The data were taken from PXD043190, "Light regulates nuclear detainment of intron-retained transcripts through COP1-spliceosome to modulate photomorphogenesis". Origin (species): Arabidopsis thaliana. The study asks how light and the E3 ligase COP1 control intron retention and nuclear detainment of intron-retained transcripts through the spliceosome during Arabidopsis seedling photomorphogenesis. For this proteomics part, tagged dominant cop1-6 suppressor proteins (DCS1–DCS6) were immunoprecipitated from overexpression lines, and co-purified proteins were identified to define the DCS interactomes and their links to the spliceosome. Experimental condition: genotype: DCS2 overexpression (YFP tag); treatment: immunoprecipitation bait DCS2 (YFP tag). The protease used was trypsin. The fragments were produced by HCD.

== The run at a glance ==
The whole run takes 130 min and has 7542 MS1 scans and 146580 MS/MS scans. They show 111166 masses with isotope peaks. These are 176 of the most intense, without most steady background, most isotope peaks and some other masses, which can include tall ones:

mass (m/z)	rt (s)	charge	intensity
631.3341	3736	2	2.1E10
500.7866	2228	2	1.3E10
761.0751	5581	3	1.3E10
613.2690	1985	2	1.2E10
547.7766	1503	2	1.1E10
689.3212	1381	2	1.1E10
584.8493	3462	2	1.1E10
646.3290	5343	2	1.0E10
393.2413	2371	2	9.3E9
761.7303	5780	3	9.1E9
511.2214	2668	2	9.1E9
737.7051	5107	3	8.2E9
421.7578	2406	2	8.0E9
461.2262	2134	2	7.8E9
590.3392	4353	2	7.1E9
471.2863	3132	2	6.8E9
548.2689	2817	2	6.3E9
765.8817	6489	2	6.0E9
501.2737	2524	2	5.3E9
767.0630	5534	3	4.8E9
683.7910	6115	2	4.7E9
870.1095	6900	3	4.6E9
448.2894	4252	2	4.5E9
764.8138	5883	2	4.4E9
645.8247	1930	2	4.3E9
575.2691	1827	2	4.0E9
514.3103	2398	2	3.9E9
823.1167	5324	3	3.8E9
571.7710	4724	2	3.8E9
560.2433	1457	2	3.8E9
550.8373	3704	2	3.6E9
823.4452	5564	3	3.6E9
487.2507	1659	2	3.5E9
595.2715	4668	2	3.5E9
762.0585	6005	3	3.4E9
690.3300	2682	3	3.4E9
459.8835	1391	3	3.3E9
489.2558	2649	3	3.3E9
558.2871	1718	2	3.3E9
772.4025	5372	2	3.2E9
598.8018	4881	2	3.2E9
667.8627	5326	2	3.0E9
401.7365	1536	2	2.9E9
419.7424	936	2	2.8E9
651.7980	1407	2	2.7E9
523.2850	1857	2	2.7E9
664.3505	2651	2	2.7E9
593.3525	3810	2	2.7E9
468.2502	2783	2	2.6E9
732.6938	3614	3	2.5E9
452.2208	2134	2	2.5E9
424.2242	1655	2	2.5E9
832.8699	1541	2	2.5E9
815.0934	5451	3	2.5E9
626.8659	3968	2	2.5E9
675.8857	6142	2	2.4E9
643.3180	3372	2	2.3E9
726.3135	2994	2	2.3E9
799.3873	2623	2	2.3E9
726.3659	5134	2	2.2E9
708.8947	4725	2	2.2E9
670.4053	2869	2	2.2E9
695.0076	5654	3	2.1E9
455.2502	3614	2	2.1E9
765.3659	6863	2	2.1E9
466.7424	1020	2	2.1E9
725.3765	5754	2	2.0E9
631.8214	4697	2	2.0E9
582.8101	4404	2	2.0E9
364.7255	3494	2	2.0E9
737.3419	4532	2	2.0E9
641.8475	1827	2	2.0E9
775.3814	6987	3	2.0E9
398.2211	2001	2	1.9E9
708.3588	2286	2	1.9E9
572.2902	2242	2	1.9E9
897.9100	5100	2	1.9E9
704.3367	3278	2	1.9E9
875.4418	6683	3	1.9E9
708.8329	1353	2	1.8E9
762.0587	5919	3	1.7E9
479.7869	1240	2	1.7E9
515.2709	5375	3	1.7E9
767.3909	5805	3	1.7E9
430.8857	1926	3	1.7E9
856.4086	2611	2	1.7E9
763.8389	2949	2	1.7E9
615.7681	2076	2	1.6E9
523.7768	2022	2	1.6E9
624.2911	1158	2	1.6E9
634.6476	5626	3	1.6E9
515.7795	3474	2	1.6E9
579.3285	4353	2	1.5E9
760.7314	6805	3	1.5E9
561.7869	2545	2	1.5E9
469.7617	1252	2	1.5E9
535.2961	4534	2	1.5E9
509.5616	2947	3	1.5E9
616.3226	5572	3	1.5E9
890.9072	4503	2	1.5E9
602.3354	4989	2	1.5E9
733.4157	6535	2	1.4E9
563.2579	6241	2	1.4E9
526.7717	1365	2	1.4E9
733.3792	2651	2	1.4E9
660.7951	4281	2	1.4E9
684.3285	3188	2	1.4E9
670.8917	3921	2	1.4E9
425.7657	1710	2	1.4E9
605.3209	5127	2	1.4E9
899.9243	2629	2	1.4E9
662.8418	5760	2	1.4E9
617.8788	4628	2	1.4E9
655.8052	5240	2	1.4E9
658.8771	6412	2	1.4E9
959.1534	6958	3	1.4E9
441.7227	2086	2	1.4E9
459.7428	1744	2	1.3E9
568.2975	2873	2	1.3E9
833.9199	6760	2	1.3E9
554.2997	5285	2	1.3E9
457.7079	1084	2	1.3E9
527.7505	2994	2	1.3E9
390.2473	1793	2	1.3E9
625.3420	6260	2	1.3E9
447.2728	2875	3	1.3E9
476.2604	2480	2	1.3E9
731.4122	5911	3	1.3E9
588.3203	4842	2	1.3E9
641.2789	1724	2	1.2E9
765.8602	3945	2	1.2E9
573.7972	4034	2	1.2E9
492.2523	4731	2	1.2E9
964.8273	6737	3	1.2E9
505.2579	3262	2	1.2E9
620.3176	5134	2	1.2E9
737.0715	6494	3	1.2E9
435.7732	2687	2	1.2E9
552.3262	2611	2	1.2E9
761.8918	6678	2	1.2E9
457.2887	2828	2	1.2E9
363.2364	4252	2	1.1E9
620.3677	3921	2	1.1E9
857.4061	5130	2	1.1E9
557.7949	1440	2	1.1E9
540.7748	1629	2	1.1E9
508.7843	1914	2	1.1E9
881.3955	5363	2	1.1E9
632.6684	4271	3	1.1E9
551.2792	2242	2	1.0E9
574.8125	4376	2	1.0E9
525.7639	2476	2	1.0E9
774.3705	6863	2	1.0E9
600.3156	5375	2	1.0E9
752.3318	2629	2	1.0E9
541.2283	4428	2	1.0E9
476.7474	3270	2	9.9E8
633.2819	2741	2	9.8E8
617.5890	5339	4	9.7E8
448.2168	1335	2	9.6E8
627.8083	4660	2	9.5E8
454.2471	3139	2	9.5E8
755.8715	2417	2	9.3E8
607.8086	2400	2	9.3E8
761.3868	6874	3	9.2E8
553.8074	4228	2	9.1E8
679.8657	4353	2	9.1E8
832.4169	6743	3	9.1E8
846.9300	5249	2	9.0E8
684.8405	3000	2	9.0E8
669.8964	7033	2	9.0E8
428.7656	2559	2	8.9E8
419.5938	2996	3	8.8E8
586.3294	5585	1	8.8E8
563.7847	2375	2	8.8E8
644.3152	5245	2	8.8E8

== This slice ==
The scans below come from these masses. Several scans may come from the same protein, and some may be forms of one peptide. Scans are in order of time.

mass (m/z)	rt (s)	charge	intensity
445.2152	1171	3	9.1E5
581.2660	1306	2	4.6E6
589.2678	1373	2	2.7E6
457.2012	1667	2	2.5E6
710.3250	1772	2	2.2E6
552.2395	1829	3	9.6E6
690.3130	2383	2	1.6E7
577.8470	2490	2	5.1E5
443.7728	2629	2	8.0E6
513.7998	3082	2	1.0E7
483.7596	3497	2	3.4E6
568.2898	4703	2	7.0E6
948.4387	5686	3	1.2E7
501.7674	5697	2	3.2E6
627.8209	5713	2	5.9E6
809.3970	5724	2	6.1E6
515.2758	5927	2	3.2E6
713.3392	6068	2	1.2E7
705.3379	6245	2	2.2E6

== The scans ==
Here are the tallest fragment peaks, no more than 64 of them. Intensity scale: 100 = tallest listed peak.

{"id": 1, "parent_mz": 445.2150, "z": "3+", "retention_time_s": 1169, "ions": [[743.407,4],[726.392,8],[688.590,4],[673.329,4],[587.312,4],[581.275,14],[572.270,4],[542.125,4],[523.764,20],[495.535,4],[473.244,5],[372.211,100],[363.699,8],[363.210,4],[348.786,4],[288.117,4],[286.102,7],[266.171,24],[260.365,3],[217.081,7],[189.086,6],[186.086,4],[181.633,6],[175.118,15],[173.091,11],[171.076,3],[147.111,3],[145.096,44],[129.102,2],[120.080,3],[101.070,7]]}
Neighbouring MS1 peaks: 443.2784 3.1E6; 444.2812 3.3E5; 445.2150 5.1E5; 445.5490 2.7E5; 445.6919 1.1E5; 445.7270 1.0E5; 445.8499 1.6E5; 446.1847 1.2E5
Assigned peaks:
145.096 → a2
171.076 → int(TS-H2O)
173.091 → b2
175.118 → y1
189.086 → int(TS)
217.081 → int(DT)
266.171 → y4++
288.117 → b3
363.210 → y6-H2O++
363.699 → y6-NH3++
372.211 → y6++
473.244 → y8++
523.764 → y9++
572.270 → y10-H2O++
581.275 → y10++
726.392 → y6-NH3
743.407 → y6
Suggested sequence: TADTSDPDSLRR
Match confidence: 99%
From: Probable mitochondrial saccharopine dehydrogenase-like oxidoreductase At5g39410 (At5g39410, Q8LGI2)

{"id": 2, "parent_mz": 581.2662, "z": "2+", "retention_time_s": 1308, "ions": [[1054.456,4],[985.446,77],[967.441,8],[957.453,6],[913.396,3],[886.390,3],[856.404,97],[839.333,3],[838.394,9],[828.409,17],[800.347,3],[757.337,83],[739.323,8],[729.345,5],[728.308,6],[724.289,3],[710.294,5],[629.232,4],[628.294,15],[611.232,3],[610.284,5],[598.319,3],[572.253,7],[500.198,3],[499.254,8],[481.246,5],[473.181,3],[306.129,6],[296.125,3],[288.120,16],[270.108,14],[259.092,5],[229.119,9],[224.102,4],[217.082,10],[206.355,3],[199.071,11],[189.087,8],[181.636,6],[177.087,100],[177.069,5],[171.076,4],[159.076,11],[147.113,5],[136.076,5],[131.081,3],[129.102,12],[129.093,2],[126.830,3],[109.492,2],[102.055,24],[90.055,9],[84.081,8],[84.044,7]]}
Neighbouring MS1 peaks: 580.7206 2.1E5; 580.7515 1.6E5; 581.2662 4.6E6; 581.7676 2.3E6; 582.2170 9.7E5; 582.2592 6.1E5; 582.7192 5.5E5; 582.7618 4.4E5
Assigned peaks:
84.044 → imm. E-H2O
84.081 → imm. K-NH3
90.055 → y1
102.055 → imm. E
159.076 → y2-H2O
177.087 → y2
189.087 → int(SE-CO)
199.071 → int(SE-H2O)
217.082 → int(SE)
229.119 → int(EV)
259.092 → int(EE)
288.120 → y3-H2O
306.129 → y3
481.246 → b5-H2O
499.254 → b5
610.284 → b6-H2O
628.294 → b6
729.345 → a7
739.323 → b7-H2O
757.337 → b7
828.409 → a8
838.394 → b8-H2O
856.404 → b8
957.453 → a9
967.441 → b9-H2O
985.446 → b9
Suggested sequence: KGPSEEEVESA
Match confidence: 99%
From: Probable mitochondrial saccharopine dehydrogenase-like oxidoreductase At5g39410 (At5g39410, Q8LGI2)

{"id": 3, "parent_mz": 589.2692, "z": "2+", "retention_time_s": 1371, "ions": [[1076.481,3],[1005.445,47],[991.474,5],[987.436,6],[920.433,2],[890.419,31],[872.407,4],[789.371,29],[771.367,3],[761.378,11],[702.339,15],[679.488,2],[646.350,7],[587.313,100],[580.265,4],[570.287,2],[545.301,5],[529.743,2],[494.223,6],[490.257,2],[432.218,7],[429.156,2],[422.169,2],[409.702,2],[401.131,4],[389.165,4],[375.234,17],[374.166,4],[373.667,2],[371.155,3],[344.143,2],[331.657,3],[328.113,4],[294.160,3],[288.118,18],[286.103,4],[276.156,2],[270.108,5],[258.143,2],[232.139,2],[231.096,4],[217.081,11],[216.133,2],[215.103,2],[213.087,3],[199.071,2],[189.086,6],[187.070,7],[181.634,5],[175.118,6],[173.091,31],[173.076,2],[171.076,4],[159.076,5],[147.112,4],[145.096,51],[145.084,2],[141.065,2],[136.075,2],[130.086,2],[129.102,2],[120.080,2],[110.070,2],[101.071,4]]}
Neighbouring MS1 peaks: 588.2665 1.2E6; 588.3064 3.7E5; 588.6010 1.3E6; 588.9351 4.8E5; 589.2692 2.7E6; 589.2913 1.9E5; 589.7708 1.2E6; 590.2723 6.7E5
Compared with scan 1, the neutral mass is about 156.10 Da lighter. Shared peaks include scan 1's b2, b3 and y1. Moved by the same mass, divided by the ion's charge: that scan's y6 to 587.313 (y5 here), y6++ to 294.160 (y5++ here).
Assigned peaks:
145.096 → a2
159.076 → int(AD-CO)
171.076 → int(TS-H2O)
173.091 → b2
175.118 → y1
187.070 → int(AD)
189.086 → int(TS)
199.071 → int(DT-H2O)
213.087 → int(DP)
217.081 → int(DT)
270.108 → b3-H2O
288.118 → b3
294.160 → y5++
328.113 → int(DPD)
371.155 → b4-H2O
375.234 → y3
389.165 → b4
490.257 → y4
494.223 → y9-H2O++
529.743 → y10-H2O++
570.287 → y5-NH3
580.265 → parent-H2O++
587.313 → y5
702.339 → y6
771.367 → y7-H2O
789.371 → y7
872.407 → y8-H2O
890.419 → y8
987.436 → y9-H2O
1005.445 → y9
1076.481 → y10
Suggested sequence: TADTSDPDSLR
Match confidence: 99%
From: Probable mitochondrial saccharopine dehydrogenase-like oxidoreductase At5g39410 (At5g39410, Q8LGI2)

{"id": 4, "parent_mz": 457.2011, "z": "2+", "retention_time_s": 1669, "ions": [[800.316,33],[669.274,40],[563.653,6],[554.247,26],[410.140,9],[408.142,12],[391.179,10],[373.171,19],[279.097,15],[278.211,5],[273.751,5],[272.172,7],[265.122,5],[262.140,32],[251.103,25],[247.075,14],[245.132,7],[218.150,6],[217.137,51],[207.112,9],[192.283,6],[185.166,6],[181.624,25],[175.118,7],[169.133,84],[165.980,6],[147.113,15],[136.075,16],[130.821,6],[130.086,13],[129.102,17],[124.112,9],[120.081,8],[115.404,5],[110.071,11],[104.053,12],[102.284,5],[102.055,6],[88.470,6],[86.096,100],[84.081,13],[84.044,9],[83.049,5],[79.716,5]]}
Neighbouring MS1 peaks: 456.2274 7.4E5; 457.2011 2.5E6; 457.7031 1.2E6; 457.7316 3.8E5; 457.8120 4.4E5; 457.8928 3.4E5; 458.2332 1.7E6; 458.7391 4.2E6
Assigned peaks:
84.044 → imm. E-H2O
84.081 → imm. K-NH3
86.096 → imm. L/I
102.055 → imm. E
104.053 → imm. M
129.102 → y1-H2O
130.086 → y1-NH3
136.075 → imm. Y
147.113 → y1
217.137 → a2
245.132 → b2
247.075 → int(MD)
251.103 → int(DY-CO)
262.140 → y2
279.097 → int(DY)
373.171 → y3-H2O
391.179 → y3
408.142 → int(DYE)
410.140 → int(MDY)
554.247 → y4
669.274 → y5
800.316 → y6
Suggested sequence: LMDYEDK
Match confidence: 99%
From: Endoplasmin homolog (HSP90-7, Q9STX5)

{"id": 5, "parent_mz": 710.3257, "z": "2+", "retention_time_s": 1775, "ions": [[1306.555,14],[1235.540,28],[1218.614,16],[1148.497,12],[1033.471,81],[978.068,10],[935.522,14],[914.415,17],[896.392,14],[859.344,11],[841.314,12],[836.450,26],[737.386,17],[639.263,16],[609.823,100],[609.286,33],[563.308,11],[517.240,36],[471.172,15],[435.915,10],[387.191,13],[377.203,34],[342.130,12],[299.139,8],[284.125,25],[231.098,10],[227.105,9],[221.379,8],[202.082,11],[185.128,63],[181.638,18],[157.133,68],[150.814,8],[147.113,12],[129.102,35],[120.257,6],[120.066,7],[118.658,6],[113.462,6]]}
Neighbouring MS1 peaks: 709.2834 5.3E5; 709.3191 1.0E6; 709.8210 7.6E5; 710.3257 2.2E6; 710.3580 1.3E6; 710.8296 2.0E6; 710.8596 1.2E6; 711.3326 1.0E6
Assigned peaks:
120.066 → y1
157.133 → a2
185.128 → b2
227.105 → int(PE)
231.098 → y2-H2O
342.130 → int(DPE)
377.203 → y3
387.191 → b4
471.172 → int(PEDE)
517.240 → y9++
563.308 → y5
1033.471 → y9
1148.497 → y10
1235.540 → y11
1306.555 → y12
Suggested sequence: IASDPEDESVKET
Match confidence: 99%
From: Endoplasmin homolog (HSP90-7, Q9STX5)

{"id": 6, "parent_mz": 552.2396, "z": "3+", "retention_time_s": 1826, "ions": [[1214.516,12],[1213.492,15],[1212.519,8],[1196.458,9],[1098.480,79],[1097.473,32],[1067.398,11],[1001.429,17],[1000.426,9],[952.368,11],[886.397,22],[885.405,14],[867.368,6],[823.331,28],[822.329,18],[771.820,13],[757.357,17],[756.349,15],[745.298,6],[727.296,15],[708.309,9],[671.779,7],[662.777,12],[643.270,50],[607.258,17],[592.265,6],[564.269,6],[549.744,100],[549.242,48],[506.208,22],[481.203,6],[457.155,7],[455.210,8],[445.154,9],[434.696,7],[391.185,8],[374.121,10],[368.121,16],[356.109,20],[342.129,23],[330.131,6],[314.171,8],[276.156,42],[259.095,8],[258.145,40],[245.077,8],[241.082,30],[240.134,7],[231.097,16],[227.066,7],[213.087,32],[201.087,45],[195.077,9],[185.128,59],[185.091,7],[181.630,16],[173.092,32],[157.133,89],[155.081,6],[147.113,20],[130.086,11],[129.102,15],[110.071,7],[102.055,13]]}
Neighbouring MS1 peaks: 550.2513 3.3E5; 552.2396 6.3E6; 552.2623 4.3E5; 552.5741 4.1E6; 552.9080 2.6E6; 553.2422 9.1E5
Assigned peaks:
102.055 → imm. E
110.071 → imm. H
129.102 → y1-H2O
130.086 → y1-NH3
147.113 → y1
157.133 → a2
185.128 → b2
258.145 → y2-H2O
276.156 → y2
314.171 → b3
330.131 → int(AEE)
342.129 → int(EDP)
356.109 → int(EED-H2O)
368.121 → int(HDD)
374.121 → int(EED)
391.185 → y3
434.696 → y7-NH3++
445.154 → int(AEED)
457.155 → int(EDPD)
481.203 → int(IHDD)
506.208 → y4
549.242 → y9++
643.270 → y5
727.296 → y12-NH3++
756.349 → y6
867.368 → y7-H2O
885.405 → y7
1000.426 → y8
1097.473 → y9
1212.519 → y10
Suggested sequence: LAEEDPDEIHDDEK
Match confidence: 99%
From: Endoplasmin homolog (HSP90-7, Q9STX5)

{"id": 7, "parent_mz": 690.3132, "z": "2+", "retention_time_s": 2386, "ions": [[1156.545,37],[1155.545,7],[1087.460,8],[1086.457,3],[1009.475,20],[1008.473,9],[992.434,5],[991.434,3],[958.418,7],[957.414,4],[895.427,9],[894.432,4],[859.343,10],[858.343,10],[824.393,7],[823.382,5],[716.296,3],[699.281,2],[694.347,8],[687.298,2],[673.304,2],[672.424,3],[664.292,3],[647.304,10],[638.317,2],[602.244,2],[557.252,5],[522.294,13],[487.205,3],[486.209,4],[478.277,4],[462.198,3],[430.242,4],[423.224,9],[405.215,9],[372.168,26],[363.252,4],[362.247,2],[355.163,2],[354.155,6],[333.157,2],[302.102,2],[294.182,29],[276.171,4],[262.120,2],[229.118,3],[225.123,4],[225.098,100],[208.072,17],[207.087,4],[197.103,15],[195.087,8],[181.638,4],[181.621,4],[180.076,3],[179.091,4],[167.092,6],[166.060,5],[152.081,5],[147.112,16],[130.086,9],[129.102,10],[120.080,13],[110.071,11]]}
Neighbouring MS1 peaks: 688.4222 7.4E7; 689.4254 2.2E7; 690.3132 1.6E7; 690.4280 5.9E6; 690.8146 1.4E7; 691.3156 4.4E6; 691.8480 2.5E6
Assigned peaks:
110.071 → imm. H
120.080 → imm. F
129.102 → y1-H2O
130.086 → y1-NH3
147.112 → y1
197.103 → a2
207.087 → b2-H2O
225.098 → b2
229.118 → int(VE)
262.120 → int(FN)
276.171 → y2-H2O
294.182 → y2
302.102 → int(EGD)
333.157 → int(FNA)
354.155 → b3-H2O
372.168 → b3
405.215 → y3-H2O
423.224 → y3
462.198 → int(FNAE)
486.209 → b4
522.294 → y4
557.252 → b5
694.347 → y6
823.382 → y7
858.343 → b8
859.343 → b8 isotope
894.432 → y8
957.414 → b9
991.434 → y9-NH3
1008.473 → y9
1086.457 → b10
1155.545 → y10
Suggested sequence: SHFNAEGDVEFK
Match confidence: 99%
From: Endoplasmin homolog (HSP90-7, Q9STX5)

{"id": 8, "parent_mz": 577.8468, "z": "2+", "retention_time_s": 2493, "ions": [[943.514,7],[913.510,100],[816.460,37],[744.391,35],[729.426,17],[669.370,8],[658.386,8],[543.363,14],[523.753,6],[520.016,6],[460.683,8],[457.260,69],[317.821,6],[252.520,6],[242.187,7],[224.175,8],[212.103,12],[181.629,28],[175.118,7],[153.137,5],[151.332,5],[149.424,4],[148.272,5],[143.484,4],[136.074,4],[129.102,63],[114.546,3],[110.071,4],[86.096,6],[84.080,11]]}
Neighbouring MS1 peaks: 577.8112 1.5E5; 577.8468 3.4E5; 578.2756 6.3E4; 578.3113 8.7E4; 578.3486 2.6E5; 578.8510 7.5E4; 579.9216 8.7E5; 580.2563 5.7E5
Assigned peaks:
84.080 → imm. K-NH3
86.096 → imm. L/I
175.118 → y1
224.175 → b2-H2O
242.187 → b2
457.260 → y9++
543.363 → y5
658.386 → y6
729.426 → y7
816.460 → y8
913.510 → y9
Suggested sequence: KLPSADAVVVR
Match confidence: 99%
From: Probable mitochondrial saccharopine dehydrogenase-like oxidoreductase At5g39410 (At5g39410, Q8LGI2)

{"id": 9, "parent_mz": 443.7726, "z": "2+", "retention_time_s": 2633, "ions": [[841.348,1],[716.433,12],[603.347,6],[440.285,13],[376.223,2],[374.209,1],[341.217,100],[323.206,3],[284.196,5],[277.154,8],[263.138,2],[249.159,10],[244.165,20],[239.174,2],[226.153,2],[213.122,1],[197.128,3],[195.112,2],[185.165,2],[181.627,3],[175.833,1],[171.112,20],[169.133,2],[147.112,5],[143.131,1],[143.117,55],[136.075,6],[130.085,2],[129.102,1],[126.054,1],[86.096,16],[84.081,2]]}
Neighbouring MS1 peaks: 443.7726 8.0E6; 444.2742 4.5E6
Assigned peaks:
84.081 → imm. K-NH3
86.096 → imm. L/I
129.102 → y1-H2O
130.085 → y1-NH3
136.075 → imm. Y
143.117 → a2
147.112 → y1
169.133 → int(VP-CO)
171.112 → b2
195.112 → int(PP)
197.128 → int(VP)
226.153 → y2-H2O
244.165 → y2
249.159 → int(LY-CO)
263.138 → int(YV)
277.154 → int(LY)
284.196 → b3
323.206 → y3-H2O
341.217 → y3
376.223 → int(VLY)
440.285 → y4
603.347 → y5
716.433 → y6
Suggested sequence: AVLYVPPK
Match confidence: 99%
From: Endoplasmin homolog (HSP90-7, Q9STX5)

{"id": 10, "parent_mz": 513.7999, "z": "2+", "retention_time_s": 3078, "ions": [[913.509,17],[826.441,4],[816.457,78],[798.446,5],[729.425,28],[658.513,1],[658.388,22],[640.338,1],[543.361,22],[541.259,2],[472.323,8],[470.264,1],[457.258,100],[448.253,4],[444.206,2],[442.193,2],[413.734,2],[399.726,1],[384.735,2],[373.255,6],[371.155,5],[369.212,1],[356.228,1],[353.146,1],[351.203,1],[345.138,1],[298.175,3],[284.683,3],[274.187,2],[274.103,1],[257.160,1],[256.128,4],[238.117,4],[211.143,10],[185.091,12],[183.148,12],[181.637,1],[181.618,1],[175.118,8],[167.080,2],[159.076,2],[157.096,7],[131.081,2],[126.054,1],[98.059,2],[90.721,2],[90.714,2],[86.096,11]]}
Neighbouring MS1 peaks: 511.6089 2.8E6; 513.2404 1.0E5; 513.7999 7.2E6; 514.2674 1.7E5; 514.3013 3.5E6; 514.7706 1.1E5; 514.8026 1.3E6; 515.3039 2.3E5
Against scan 8, the neutral mass is about 128.09 Da lighter. Shared peaks include that scan's y1, y5, y6, y7, y8, y9 and y9++.
Assigned peaks:
86.096 → imm. L/I
131.081 → int(SA-CO)
157.096 → int(PS-CO)
159.076 → int(SA)
167.080 → int(PS-H2O)
175.118 → y1
183.148 → a2
185.091 → int(PS)
211.143 → b2
238.117 → int(PSA-H2O)
256.128 → int(PSA)
257.160 → y2-NH3
274.103 → int(SAD)
274.187 → y2
298.175 → b3
345.138 → int(SADA)
351.203 → b4-H2O
356.228 → y3-NH3
369.212 → b4
371.155 → int(PSAD)
373.255 → y3
399.726 → y8-H2O++
442.193 → int(PSADA)
448.253 → y9-H2O++
457.258 → y9++
472.323 → y4
541.259 → int(PSADAV)
543.361 → y5
658.388 → y6
729.425 → y7
798.446 → y8-H2O
816.457 → y8
913.509 → y9
Suggested sequence: LPSADAVVVR
Match confidence: 99%
From: Probable mitochondrial saccharopine dehydrogenase-like oxidoreductase At5g39410 (At5g39410, Q8LGI2)

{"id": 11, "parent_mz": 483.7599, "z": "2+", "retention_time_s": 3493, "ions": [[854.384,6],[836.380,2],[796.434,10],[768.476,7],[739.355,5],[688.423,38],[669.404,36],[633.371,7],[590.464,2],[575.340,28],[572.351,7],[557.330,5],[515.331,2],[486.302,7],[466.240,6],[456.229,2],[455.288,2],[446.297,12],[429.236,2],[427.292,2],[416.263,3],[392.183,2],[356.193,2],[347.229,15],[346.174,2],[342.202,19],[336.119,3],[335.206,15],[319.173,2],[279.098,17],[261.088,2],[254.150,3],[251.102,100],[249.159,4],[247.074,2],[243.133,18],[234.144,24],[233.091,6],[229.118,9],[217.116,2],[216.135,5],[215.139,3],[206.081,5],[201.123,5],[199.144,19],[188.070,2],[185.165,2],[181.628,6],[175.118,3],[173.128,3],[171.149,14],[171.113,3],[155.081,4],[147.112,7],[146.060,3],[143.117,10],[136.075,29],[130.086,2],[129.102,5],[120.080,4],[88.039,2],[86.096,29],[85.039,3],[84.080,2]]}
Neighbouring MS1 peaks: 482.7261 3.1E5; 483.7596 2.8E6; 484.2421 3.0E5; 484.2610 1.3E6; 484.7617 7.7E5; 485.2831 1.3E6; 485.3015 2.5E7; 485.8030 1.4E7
Assigned peaks:
84.080 → imm. K-NH3
86.096 → imm. L/I
88.039 → a1
129.102 → y1-H2O
130.086 → y1-NH3
136.075 → imm. Y
147.112 → y1
173.128 → int(IS-CO)
201.123 → int(IS)
215.139 → y4-NH3++
216.135 → y2-H2O
217.116 → y2-NH3
229.118 → int(EV)
234.144 → y2
243.133 → int(IE)
251.102 → a2
261.088 → b2-H2O
279.098 → b2
342.202 → int(IEV)
347.229 → y3
392.183 → b3
429.236 → int(EVIS)
446.297 → y4
455.288 → int(IEVI)
557.330 → y5-H2O
575.340 → y5
688.423 → y6
Suggested sequence: DYIEVISK
Match confidence: 99%
From: Endoplasmin homolog (HSP90-7, Q9STX5)

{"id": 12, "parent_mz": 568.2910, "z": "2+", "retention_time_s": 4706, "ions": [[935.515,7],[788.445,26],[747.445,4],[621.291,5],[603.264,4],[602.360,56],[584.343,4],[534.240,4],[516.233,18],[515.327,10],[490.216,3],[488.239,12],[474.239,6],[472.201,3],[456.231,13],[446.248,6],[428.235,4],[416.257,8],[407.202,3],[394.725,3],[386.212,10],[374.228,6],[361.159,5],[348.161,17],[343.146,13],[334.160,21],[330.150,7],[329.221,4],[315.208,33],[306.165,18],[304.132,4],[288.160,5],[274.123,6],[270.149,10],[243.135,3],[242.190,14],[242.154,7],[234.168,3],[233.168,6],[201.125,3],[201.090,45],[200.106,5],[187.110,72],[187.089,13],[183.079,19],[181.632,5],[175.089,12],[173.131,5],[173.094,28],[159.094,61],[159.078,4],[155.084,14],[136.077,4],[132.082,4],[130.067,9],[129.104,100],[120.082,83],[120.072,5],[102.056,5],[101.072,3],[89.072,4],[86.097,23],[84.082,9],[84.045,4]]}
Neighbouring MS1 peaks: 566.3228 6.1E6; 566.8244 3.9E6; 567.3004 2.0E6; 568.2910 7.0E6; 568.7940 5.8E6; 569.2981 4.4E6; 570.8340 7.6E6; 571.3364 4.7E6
Assigned peaks:
84.045 → imm. E-H2O
84.082 → imm. K-NH3
86.097 → imm. L/I
102.056 → a1
120.082 → imm. F
159.094 → imm. W
173.094 → a2
173.131 → int(SI-CO)
183.079 → b2-H2O
187.110 → y2
201.090 → b2
201.125 → int(SI)
242.190 → int(IK)
270.149 → int(SSI-H2O)
274.123 → int(WS)
288.160 → int(SSI)
306.165 → int(FW-CO)
315.208 → y3
329.221 → int(SIK)
330.150 → b3-H2O
334.160 → int(FW)
343.146 → int(WSS-H2O)
348.161 → b3
361.159 → int(WSS)
386.212 → y7-NH3++
394.725 → y7++
416.257 → int(SSIK)
474.239 → int(WSSI)
515.327 → y5
516.233 → b4-H2O
534.240 → b4
584.343 → y6-H2O
602.360 → y6
603.264 → b5-H2O
788.445 → y7
935.515 → y8
Suggested sequence: EAFWSSIKPA
Match confidence: 99%
From: Probable mitochondrial saccharopine dehydrogenase-like oxidoreductase At5g39410 (At5g39410, Q8LGI2)

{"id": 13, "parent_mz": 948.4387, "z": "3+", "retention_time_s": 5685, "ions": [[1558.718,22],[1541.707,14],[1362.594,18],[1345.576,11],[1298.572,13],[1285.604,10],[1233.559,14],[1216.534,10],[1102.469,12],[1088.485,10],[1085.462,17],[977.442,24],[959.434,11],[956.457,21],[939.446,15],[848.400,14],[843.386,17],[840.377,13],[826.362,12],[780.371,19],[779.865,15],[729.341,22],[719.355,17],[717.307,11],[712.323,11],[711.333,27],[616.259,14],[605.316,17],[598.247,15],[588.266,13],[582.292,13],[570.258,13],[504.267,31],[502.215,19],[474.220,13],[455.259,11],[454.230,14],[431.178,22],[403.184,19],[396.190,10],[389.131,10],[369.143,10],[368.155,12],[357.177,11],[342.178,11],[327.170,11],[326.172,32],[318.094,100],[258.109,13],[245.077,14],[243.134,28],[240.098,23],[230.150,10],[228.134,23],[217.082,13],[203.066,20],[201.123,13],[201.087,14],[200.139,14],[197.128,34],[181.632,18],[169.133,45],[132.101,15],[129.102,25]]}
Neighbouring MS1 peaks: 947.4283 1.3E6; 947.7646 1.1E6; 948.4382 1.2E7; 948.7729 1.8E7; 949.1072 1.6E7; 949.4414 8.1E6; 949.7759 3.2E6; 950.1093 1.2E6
Assigned peaks:
132.101 → y1
169.133 → int(PV-CO)
197.128 → int(PV)
200.139 → int(LN-CO)
201.087 → int(EA)
203.066 → b2
217.082 → int(DE-CO)
228.134 → int(LN)
230.150 → int(TK)
240.098 → int(EQ-H2O)
243.134 → y2-H2O
245.077 → int(DE)
258.109 → int(EQ)
318.094 → b3
326.172 → int(EPV)
342.178 → int(GGLN)
357.177 → int(NIE)
403.184 → a4
431.178 → b4
454.230 → int(PVEQ)
474.220 → a5
502.215 → b5
504.267 → y4
582.292 → int(PVEQQ)
588.266 → a7
598.247 → b7-H2O
605.316 → y5
616.259 → b7
711.333 → b8-H2O
719.355 → y6
729.341 → b8
779.865 → y13++
780.371 → y13++ isotope
826.362 → b9-NH3
843.386 → b9
848.400 → y7
939.446 → b10-NH3
959.434 → y8-H2O
977.442 → y8
1088.485 → y9-NH3
1216.534 → y10-NH3
1233.559 → y10
1285.604 → b13
1345.576 → y11-NH3
1362.594 → y11
1541.707 → y13-NH3
1558.718 → y13
Suggested sequence: SDDLAGGLNIEAEPVEQQEENTKDEL
Match confidence: 99%
From: Endoplasmin homolog (HSP90-7, Q9STX5)

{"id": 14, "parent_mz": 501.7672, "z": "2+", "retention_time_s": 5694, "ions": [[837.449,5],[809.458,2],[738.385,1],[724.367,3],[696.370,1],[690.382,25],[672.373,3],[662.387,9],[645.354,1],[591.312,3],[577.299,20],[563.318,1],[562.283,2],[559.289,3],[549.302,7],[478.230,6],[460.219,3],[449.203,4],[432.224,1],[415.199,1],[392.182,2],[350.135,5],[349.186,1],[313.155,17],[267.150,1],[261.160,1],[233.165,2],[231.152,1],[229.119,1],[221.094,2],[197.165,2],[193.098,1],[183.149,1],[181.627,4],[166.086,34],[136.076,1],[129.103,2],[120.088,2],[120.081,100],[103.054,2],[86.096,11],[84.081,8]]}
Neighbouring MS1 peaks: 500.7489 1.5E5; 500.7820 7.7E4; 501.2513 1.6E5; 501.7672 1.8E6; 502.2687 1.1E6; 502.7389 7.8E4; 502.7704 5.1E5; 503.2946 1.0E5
Assigned peaks:
84.081 → imm. K-NH3
86.096 → imm. L/I
120.081 → imm. F
136.076 → imm. Y
166.086 → y1
193.098 → int(GY-CO)
221.094 → int(GY)
229.119 → int(EV)
233.165 → int(IF-CO)
261.160 → int(IF)
313.155 → y2
349.186 → b3
350.135 → int(GYE)
392.182 → int(YEV)
449.203 → int(GYEV)
460.219 → b4-H2O
478.230 → b4
549.302 → a5
559.289 → b5-H2O
577.299 → b5
662.387 → a6
672.373 → b6-H2O
690.382 → b6
809.458 → a7
837.449 → b7
Suggested sequence: KGYEVIFF
Match confidence: 98%
From: Endoplasmin homolog (HSP90-7, Q9STX5)

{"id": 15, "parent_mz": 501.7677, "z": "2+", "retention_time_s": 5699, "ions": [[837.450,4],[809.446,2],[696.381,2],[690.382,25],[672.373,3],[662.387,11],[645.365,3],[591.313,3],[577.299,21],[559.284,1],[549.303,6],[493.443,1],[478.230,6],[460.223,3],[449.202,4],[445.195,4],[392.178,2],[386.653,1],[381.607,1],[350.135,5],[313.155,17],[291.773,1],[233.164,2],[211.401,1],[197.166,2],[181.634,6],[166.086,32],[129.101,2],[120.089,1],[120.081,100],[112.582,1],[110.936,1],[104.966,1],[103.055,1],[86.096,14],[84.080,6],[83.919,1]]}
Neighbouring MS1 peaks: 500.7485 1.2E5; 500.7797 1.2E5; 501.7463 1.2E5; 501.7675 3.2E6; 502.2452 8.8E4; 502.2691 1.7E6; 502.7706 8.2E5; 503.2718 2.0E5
Same precursor as scan 14 and at about the same time. Recurring here: that scan's b4, b5, b6, b7, y1 and y2.
Assigned peaks:
84.080 → imm. K-NH3
86.096 → imm. L/I
120.081 → imm. F
166.086 → y1
313.155 → y2
350.135 → int(GYE)
392.178 → int(YEV)
449.202 → int(GYEV)
460.223 → b4-H2O
478.230 → b4
549.303 → a5
559.284 → b5-H2O
577.299 → b5
662.387 → a6
672.373 → b6-H2O
690.382 → b6
837.450 → b7
Suggested sequence: KGYEVIFF
Match confidence: 95%
From: Endoplasmin homolog (HSP90-7, Q9STX5)

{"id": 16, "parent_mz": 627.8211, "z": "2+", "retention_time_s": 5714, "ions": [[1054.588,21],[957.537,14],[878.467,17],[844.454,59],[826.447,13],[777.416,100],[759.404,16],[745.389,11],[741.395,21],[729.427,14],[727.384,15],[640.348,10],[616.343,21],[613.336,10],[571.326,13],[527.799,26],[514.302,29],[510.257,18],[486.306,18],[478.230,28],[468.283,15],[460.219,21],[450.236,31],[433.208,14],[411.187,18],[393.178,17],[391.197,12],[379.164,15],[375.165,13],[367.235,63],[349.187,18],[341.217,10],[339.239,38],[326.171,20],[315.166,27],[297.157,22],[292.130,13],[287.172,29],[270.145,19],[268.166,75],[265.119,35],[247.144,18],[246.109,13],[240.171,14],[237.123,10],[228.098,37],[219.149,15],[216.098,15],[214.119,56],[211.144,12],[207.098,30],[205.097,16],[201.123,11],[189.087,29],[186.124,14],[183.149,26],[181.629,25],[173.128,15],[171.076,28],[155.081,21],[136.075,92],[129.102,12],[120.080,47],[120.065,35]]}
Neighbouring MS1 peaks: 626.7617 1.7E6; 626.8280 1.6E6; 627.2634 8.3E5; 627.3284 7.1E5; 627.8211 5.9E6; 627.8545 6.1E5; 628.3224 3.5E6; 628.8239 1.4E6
Assigned peaks:
120.065 → y1
120.080 → imm. F
136.075 → imm. Y
155.081 → int(PG)
186.124 → a3
189.087 → y2-H2O
205.097 → int(FG)
207.098 → y2
214.119 → b3
219.149 → int(VF-CO)
237.123 → int(YT-CO)
246.109 → y3-H2O
247.144 → int(VF)
265.119 → int(YT)
268.166 → int(PGI)
292.130 → int(FGS)
367.235 → int(PGIV)
391.197 → int(VFGS)
393.178 → y4-H2O
411.187 → y4
450.236 → a5
460.219 → b5-H2O
478.230 → b5
510.257 → y5
514.302 → int(PGIVF)
571.326 → int(PGIVFG)
727.384 → b8-H2O
745.389 → b8
759.404 → y8-H2O
777.416 → y8
826.447 → b9-H2O
844.454 → b9
878.467 → y9
Suggested sequence: GGVYTPGIVFGST
Match confidence: 99%
From: Probable mitochondrial saccharopine dehydrogenase-like oxidoreductase At5g39410 (At5g39410, Q8LGI2)

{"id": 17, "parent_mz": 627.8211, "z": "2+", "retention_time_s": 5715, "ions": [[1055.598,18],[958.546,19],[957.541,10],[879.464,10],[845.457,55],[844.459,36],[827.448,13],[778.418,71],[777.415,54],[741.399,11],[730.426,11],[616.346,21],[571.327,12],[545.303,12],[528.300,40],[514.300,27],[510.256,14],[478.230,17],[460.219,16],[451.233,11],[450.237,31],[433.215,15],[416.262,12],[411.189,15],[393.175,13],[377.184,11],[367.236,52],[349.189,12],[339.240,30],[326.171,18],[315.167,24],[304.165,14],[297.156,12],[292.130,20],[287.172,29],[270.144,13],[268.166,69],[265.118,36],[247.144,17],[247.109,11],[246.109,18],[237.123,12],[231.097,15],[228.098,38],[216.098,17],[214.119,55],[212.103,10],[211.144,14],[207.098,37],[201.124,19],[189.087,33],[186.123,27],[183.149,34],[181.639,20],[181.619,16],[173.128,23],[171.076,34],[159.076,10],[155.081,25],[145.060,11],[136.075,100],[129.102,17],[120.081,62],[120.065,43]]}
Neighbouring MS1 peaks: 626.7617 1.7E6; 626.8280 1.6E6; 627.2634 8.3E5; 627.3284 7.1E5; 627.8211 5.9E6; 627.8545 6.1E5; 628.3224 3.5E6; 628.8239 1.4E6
The same precursor as scan 16 and at about the same time. Shared peaks include that scan's b3, b5, b9, y1, y2, y4, y5 and y8.
Assigned peaks:
120.065 → y1
120.081 → imm. F
136.075 → imm. Y
186.123 → a3
189.087 → y2-H2O
207.098 → y2
214.119 → b3
246.109 → y3-H2O
268.166 → int(PGI)
292.130 → int(FGS)
304.165 → int(VFG)
349.189 → a4
367.236 → int(PGIV)
377.184 → b4
393.175 → y4-H2O
411.189 → y4
450.237 → a5
460.219 → b5-H2O
478.230 → b5
510.256 → y5
514.300 → int(PGIVF)
571.327 → int(PGIVFG)
777.415 → y8
844.459 → b9
Suggested sequence: GGVYTPGIVFGST
Match confidence: 99%
From: Probable mitochondrial saccharopine dehydrogenase-like oxidoreductase At5g39410 (At5g39410, Q8LGI2)

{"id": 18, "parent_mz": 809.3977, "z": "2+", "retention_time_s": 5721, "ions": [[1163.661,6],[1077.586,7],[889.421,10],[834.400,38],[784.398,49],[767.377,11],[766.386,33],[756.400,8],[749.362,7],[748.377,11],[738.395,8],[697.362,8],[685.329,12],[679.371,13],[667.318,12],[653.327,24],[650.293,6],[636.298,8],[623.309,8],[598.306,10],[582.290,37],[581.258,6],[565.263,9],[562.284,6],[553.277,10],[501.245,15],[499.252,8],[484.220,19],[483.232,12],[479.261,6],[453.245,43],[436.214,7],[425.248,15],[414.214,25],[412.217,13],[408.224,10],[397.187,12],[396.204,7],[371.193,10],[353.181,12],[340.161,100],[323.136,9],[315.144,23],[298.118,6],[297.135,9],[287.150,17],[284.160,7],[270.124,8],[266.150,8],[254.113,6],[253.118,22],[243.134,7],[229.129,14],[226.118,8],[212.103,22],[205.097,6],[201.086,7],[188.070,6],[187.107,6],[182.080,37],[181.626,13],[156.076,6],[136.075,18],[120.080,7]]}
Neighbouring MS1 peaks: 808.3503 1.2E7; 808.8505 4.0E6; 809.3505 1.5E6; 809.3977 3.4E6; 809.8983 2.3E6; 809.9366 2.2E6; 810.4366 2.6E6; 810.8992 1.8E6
Assigned peaks:
136.075 → imm. Y
182.080 → y1
187.107 → int(VS)
201.086 → int(EA)
212.103 → int(PN)
243.134 → int(IE)
253.118 → y2
266.150 → int(VSP-H2O)
284.160 → int(VSP)
287.150 → a2
297.135 → b2-H2O
298.118 → b2-NH3
315.144 → b2
340.161 → int(PNQ)
353.181 → int(QIE-H2O)
371.193 → int(QIE)
396.204 → b3-H2O
397.187 → b3-NH3
414.214 → b3
453.245 → int(PNQI)
483.232 → b4-H2O
484.220 → b4-NH3
501.245 → b4
582.290 → int(PNQIE)
623.309 → y5
653.327 → int(PNQIEA)
667.318 → b6-H2O
685.329 → b6
756.400 → a7
766.386 → b7-H2O
767.377 → b7-NH3
784.398 → b7
834.400 → y7
Suggested sequence: QWVSPSVPNQIEAY
Match confidence: 99%
From: Probable mitochondrial saccharopine dehydrogenase-like oxidoreductase At5g39410 (At5g39410, Q8LGI2)

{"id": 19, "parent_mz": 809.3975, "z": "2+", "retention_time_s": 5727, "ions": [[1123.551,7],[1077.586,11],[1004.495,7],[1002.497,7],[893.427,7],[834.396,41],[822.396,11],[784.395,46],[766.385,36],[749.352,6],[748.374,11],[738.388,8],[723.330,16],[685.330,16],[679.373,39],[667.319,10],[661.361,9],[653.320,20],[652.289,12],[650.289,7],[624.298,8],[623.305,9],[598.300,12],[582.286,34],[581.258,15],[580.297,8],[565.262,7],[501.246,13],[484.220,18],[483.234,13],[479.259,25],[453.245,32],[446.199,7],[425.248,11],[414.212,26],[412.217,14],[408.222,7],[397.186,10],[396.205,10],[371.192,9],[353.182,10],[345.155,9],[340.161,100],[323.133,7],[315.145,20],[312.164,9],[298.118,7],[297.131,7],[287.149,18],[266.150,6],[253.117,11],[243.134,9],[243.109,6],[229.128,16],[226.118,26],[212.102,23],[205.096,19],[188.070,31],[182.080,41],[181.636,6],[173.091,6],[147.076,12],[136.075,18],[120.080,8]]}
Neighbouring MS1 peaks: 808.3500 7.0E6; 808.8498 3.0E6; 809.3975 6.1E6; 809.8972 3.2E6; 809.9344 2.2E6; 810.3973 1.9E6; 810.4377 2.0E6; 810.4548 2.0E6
The same precursor as scan 18 and at about the same time. Recurring here: scan 18's b3, b4, b6, b7, y1, y2, y5 and y7.
Assigned peaks:
136.075 → imm. Y
182.080 → y1
253.117 → y2
287.149 → a2
297.131 → b2-H2O
298.118 → b2-NH3
315.145 → b2
340.161 → int(PNQ)
353.182 → int(QIE-H2O)
371.192 → int(QIE)
396.205 → b3-H2O
397.186 → b3-NH3
414.212 → b3
453.245 → int(PNQI)
483.234 → b4-H2O
484.220 → b4-NH3
501.246 → b4
580.297 → b5-H2O
582.286 → int(PNQIE)
598.300 → b5
623.305 → y5
653.320 → int(PNQIEA)
667.319 → b6-H2O
685.330 → b6
766.385 → b7-H2O
784.395 → b7
834.396 → y7
1002.497 → y9-H2O
1123.551 → b10
Suggested sequence: QWVSPSVPNQIEAY
Match confidence: 99%
From: Probable mitochondrial saccharopine dehydrogenase-like oxidoreductase At5g39410 (At5g39410, Q8LGI2)

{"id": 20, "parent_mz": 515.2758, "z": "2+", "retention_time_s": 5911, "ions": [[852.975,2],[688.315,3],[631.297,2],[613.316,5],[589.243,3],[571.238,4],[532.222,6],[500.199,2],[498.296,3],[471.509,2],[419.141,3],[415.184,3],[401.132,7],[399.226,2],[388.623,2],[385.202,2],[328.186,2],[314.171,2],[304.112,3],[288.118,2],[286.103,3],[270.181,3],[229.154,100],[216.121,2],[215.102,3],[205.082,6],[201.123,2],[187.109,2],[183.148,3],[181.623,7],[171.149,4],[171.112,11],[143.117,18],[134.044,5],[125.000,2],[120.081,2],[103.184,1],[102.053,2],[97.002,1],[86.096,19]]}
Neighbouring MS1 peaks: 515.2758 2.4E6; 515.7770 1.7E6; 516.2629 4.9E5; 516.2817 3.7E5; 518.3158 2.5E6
Assigned peaks:
86.096 → imm. L/I
143.117 → a2
171.112 → b2
187.109 → int(VD-CO)
215.102 → int(VD)
229.154 → y2
270.181 → b3
286.103 → int(SDT-H2O)
304.112 → int(SDT)
328.186 → int(LVD)
419.141 → int(DSDT)
688.315 → b7
Suggested sequence: GLVDSDTLPL
Match confidence: 98%
From: Endoplasmin homolog (HSP90-7, Q9STX5)

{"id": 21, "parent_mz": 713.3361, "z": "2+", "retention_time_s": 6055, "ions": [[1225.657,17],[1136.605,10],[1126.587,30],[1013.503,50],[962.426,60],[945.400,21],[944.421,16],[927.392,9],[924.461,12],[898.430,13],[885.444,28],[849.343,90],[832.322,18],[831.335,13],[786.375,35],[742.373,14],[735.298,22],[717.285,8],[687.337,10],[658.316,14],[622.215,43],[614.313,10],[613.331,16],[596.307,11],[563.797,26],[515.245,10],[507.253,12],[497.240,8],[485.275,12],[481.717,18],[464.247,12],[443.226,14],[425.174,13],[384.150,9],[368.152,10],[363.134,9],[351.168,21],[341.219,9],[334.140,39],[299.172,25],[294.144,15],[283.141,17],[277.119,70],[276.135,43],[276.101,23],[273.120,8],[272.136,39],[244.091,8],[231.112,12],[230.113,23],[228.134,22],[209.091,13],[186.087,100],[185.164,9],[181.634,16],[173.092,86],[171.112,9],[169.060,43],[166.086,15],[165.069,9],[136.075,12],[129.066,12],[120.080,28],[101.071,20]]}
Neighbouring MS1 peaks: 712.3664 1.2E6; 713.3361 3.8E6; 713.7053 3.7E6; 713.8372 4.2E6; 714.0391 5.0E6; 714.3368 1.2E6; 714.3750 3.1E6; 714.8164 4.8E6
Assigned peaks:
101.071 → imm. Q
120.080 → imm. F
166.086 → y1
276.101 → b2
276.135 → y2-H2O
277.119 → y2-NH3
294.144 → y2
299.172 → int(IGQ)
334.140 → y3-NH3
341.219 → int(LNL)
351.168 → y3
363.134 → b3
464.247 → y4
622.215 → b6
717.285 → b7-H2O
735.298 → b7
831.335 → b8-H2O
832.322 → b8-NH3
849.343 → b8
898.430 → b9-CH4SO
944.421 → b9-H2O
945.400 → b9-NH3
962.426 → b9
Suggested sequence: M[+15.9949]QSSGDLNLIGQF
Match confidence: 99%
From: Endoplasmin homolog (HSP90-7, Q9STX5)

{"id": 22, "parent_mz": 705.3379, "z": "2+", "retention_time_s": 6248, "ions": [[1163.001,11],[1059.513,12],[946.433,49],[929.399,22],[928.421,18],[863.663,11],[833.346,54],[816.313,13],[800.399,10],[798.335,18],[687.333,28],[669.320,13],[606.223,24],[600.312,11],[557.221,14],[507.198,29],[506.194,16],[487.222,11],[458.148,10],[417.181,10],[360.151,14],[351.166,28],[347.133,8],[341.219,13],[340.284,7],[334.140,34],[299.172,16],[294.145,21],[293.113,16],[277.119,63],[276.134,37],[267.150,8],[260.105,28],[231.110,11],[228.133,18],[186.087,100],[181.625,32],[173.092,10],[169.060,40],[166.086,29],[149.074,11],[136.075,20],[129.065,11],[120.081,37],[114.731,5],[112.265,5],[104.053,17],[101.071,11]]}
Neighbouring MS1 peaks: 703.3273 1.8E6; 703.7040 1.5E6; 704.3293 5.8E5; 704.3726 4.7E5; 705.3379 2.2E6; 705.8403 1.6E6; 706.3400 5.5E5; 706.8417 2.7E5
Compared with scan 21, the neutral mass is about 16.00 Da lighter. Shared peaks include that scan's y1, y2 and y3. Moved by the same mass: scan 21's b2 to 260.105, b3 to 347.133, b6 to 606.223, b8 to 833.346, b9 to 946.433.
Assigned peaks:
101.071 → imm. Q
104.053 → imm. M
120.081 → imm. F
166.086 → y1
186.087 → int(GQ)
228.133 → int(LN)
260.105 → b2
276.134 → y2-H2O
277.119 → y2-NH3
294.145 → y2
299.172 → int(IGQ)
334.140 → y3-NH3
341.219 → int(LNL)
347.133 → b3
351.166 → y3
360.151 → int(QSSG)
606.223 → b6
816.313 → b8-NH3
833.346 → b8
928.421 → b9-H2O
929.399 → b9-NH3
946.433 → b9
1059.513 → b10
Suggested sequence: MQSSGDLNLIGQF
Match confidence: 99%
From: Endoplasmin homolog (HSP90-7, Q9STX5)

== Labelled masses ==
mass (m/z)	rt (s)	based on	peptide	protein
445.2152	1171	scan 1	TADTSDPDSLRR	At5g39410
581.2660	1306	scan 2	KGPSEEEVESA	At5g39410
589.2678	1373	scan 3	TADTSDPDSLR	At5g39410
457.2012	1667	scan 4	LMDYEDK	HSP90-7
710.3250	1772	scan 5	IASDPEDESVKET	HSP90-7
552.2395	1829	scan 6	LAEEDPDEIHDDEK	HSP90-7
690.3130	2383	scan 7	SHFNAEGDVEFK	HSP90-7
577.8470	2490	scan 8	KLPSADAVVVR	At5g39410
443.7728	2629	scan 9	AVLYVPPK	HSP90-7
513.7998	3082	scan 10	LPSADAVVVR	At5g39410
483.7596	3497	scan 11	DYIEVISK	HSP90-7
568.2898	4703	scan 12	EAFWSSIKPA	At5g39410
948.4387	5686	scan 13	SDDLAGGLNIEAEPVEQQEENTKDEL	HSP90-7
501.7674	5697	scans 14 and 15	KGYEVIFF	HSP90-7
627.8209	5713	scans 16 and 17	GGVYTPGIVFGST	At5g39410
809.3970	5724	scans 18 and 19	QWVSPSVPNQIEAY	At5g39410
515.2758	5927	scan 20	GLVDSDTLPL	HSP90-7
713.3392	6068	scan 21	M[+15.9949]QSSGDLNLIGQF	HSP90-7
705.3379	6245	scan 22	MQSSGDLNLIGQF	HSP90-7

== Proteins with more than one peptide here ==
- Scans 1, 2, 3, 8, 10, 12, 16, 17, 18 and 19: 8 peptides of Probable mitochondrial saccharopine dehydrogenase-like oxidoreductase At5g39410 (At5g39410, Q8LGI2). These scans cover residues 76-87, 169-182, 248-258, 285-294, 346-356 and 419-431 of its 454 residues.
- Scans 4, 5, 6, 7, 9, 11, 13, 14, 15, 20, 21 and 22: 10 peptides of Endoplasmin homolog (HSP90-7, Q9STX5). These scans cover residues 183-195, 207-214, 380-399, 442-451, 482-495, 591-598, 610-616, 724-736 and 798-823 of its 823 residues.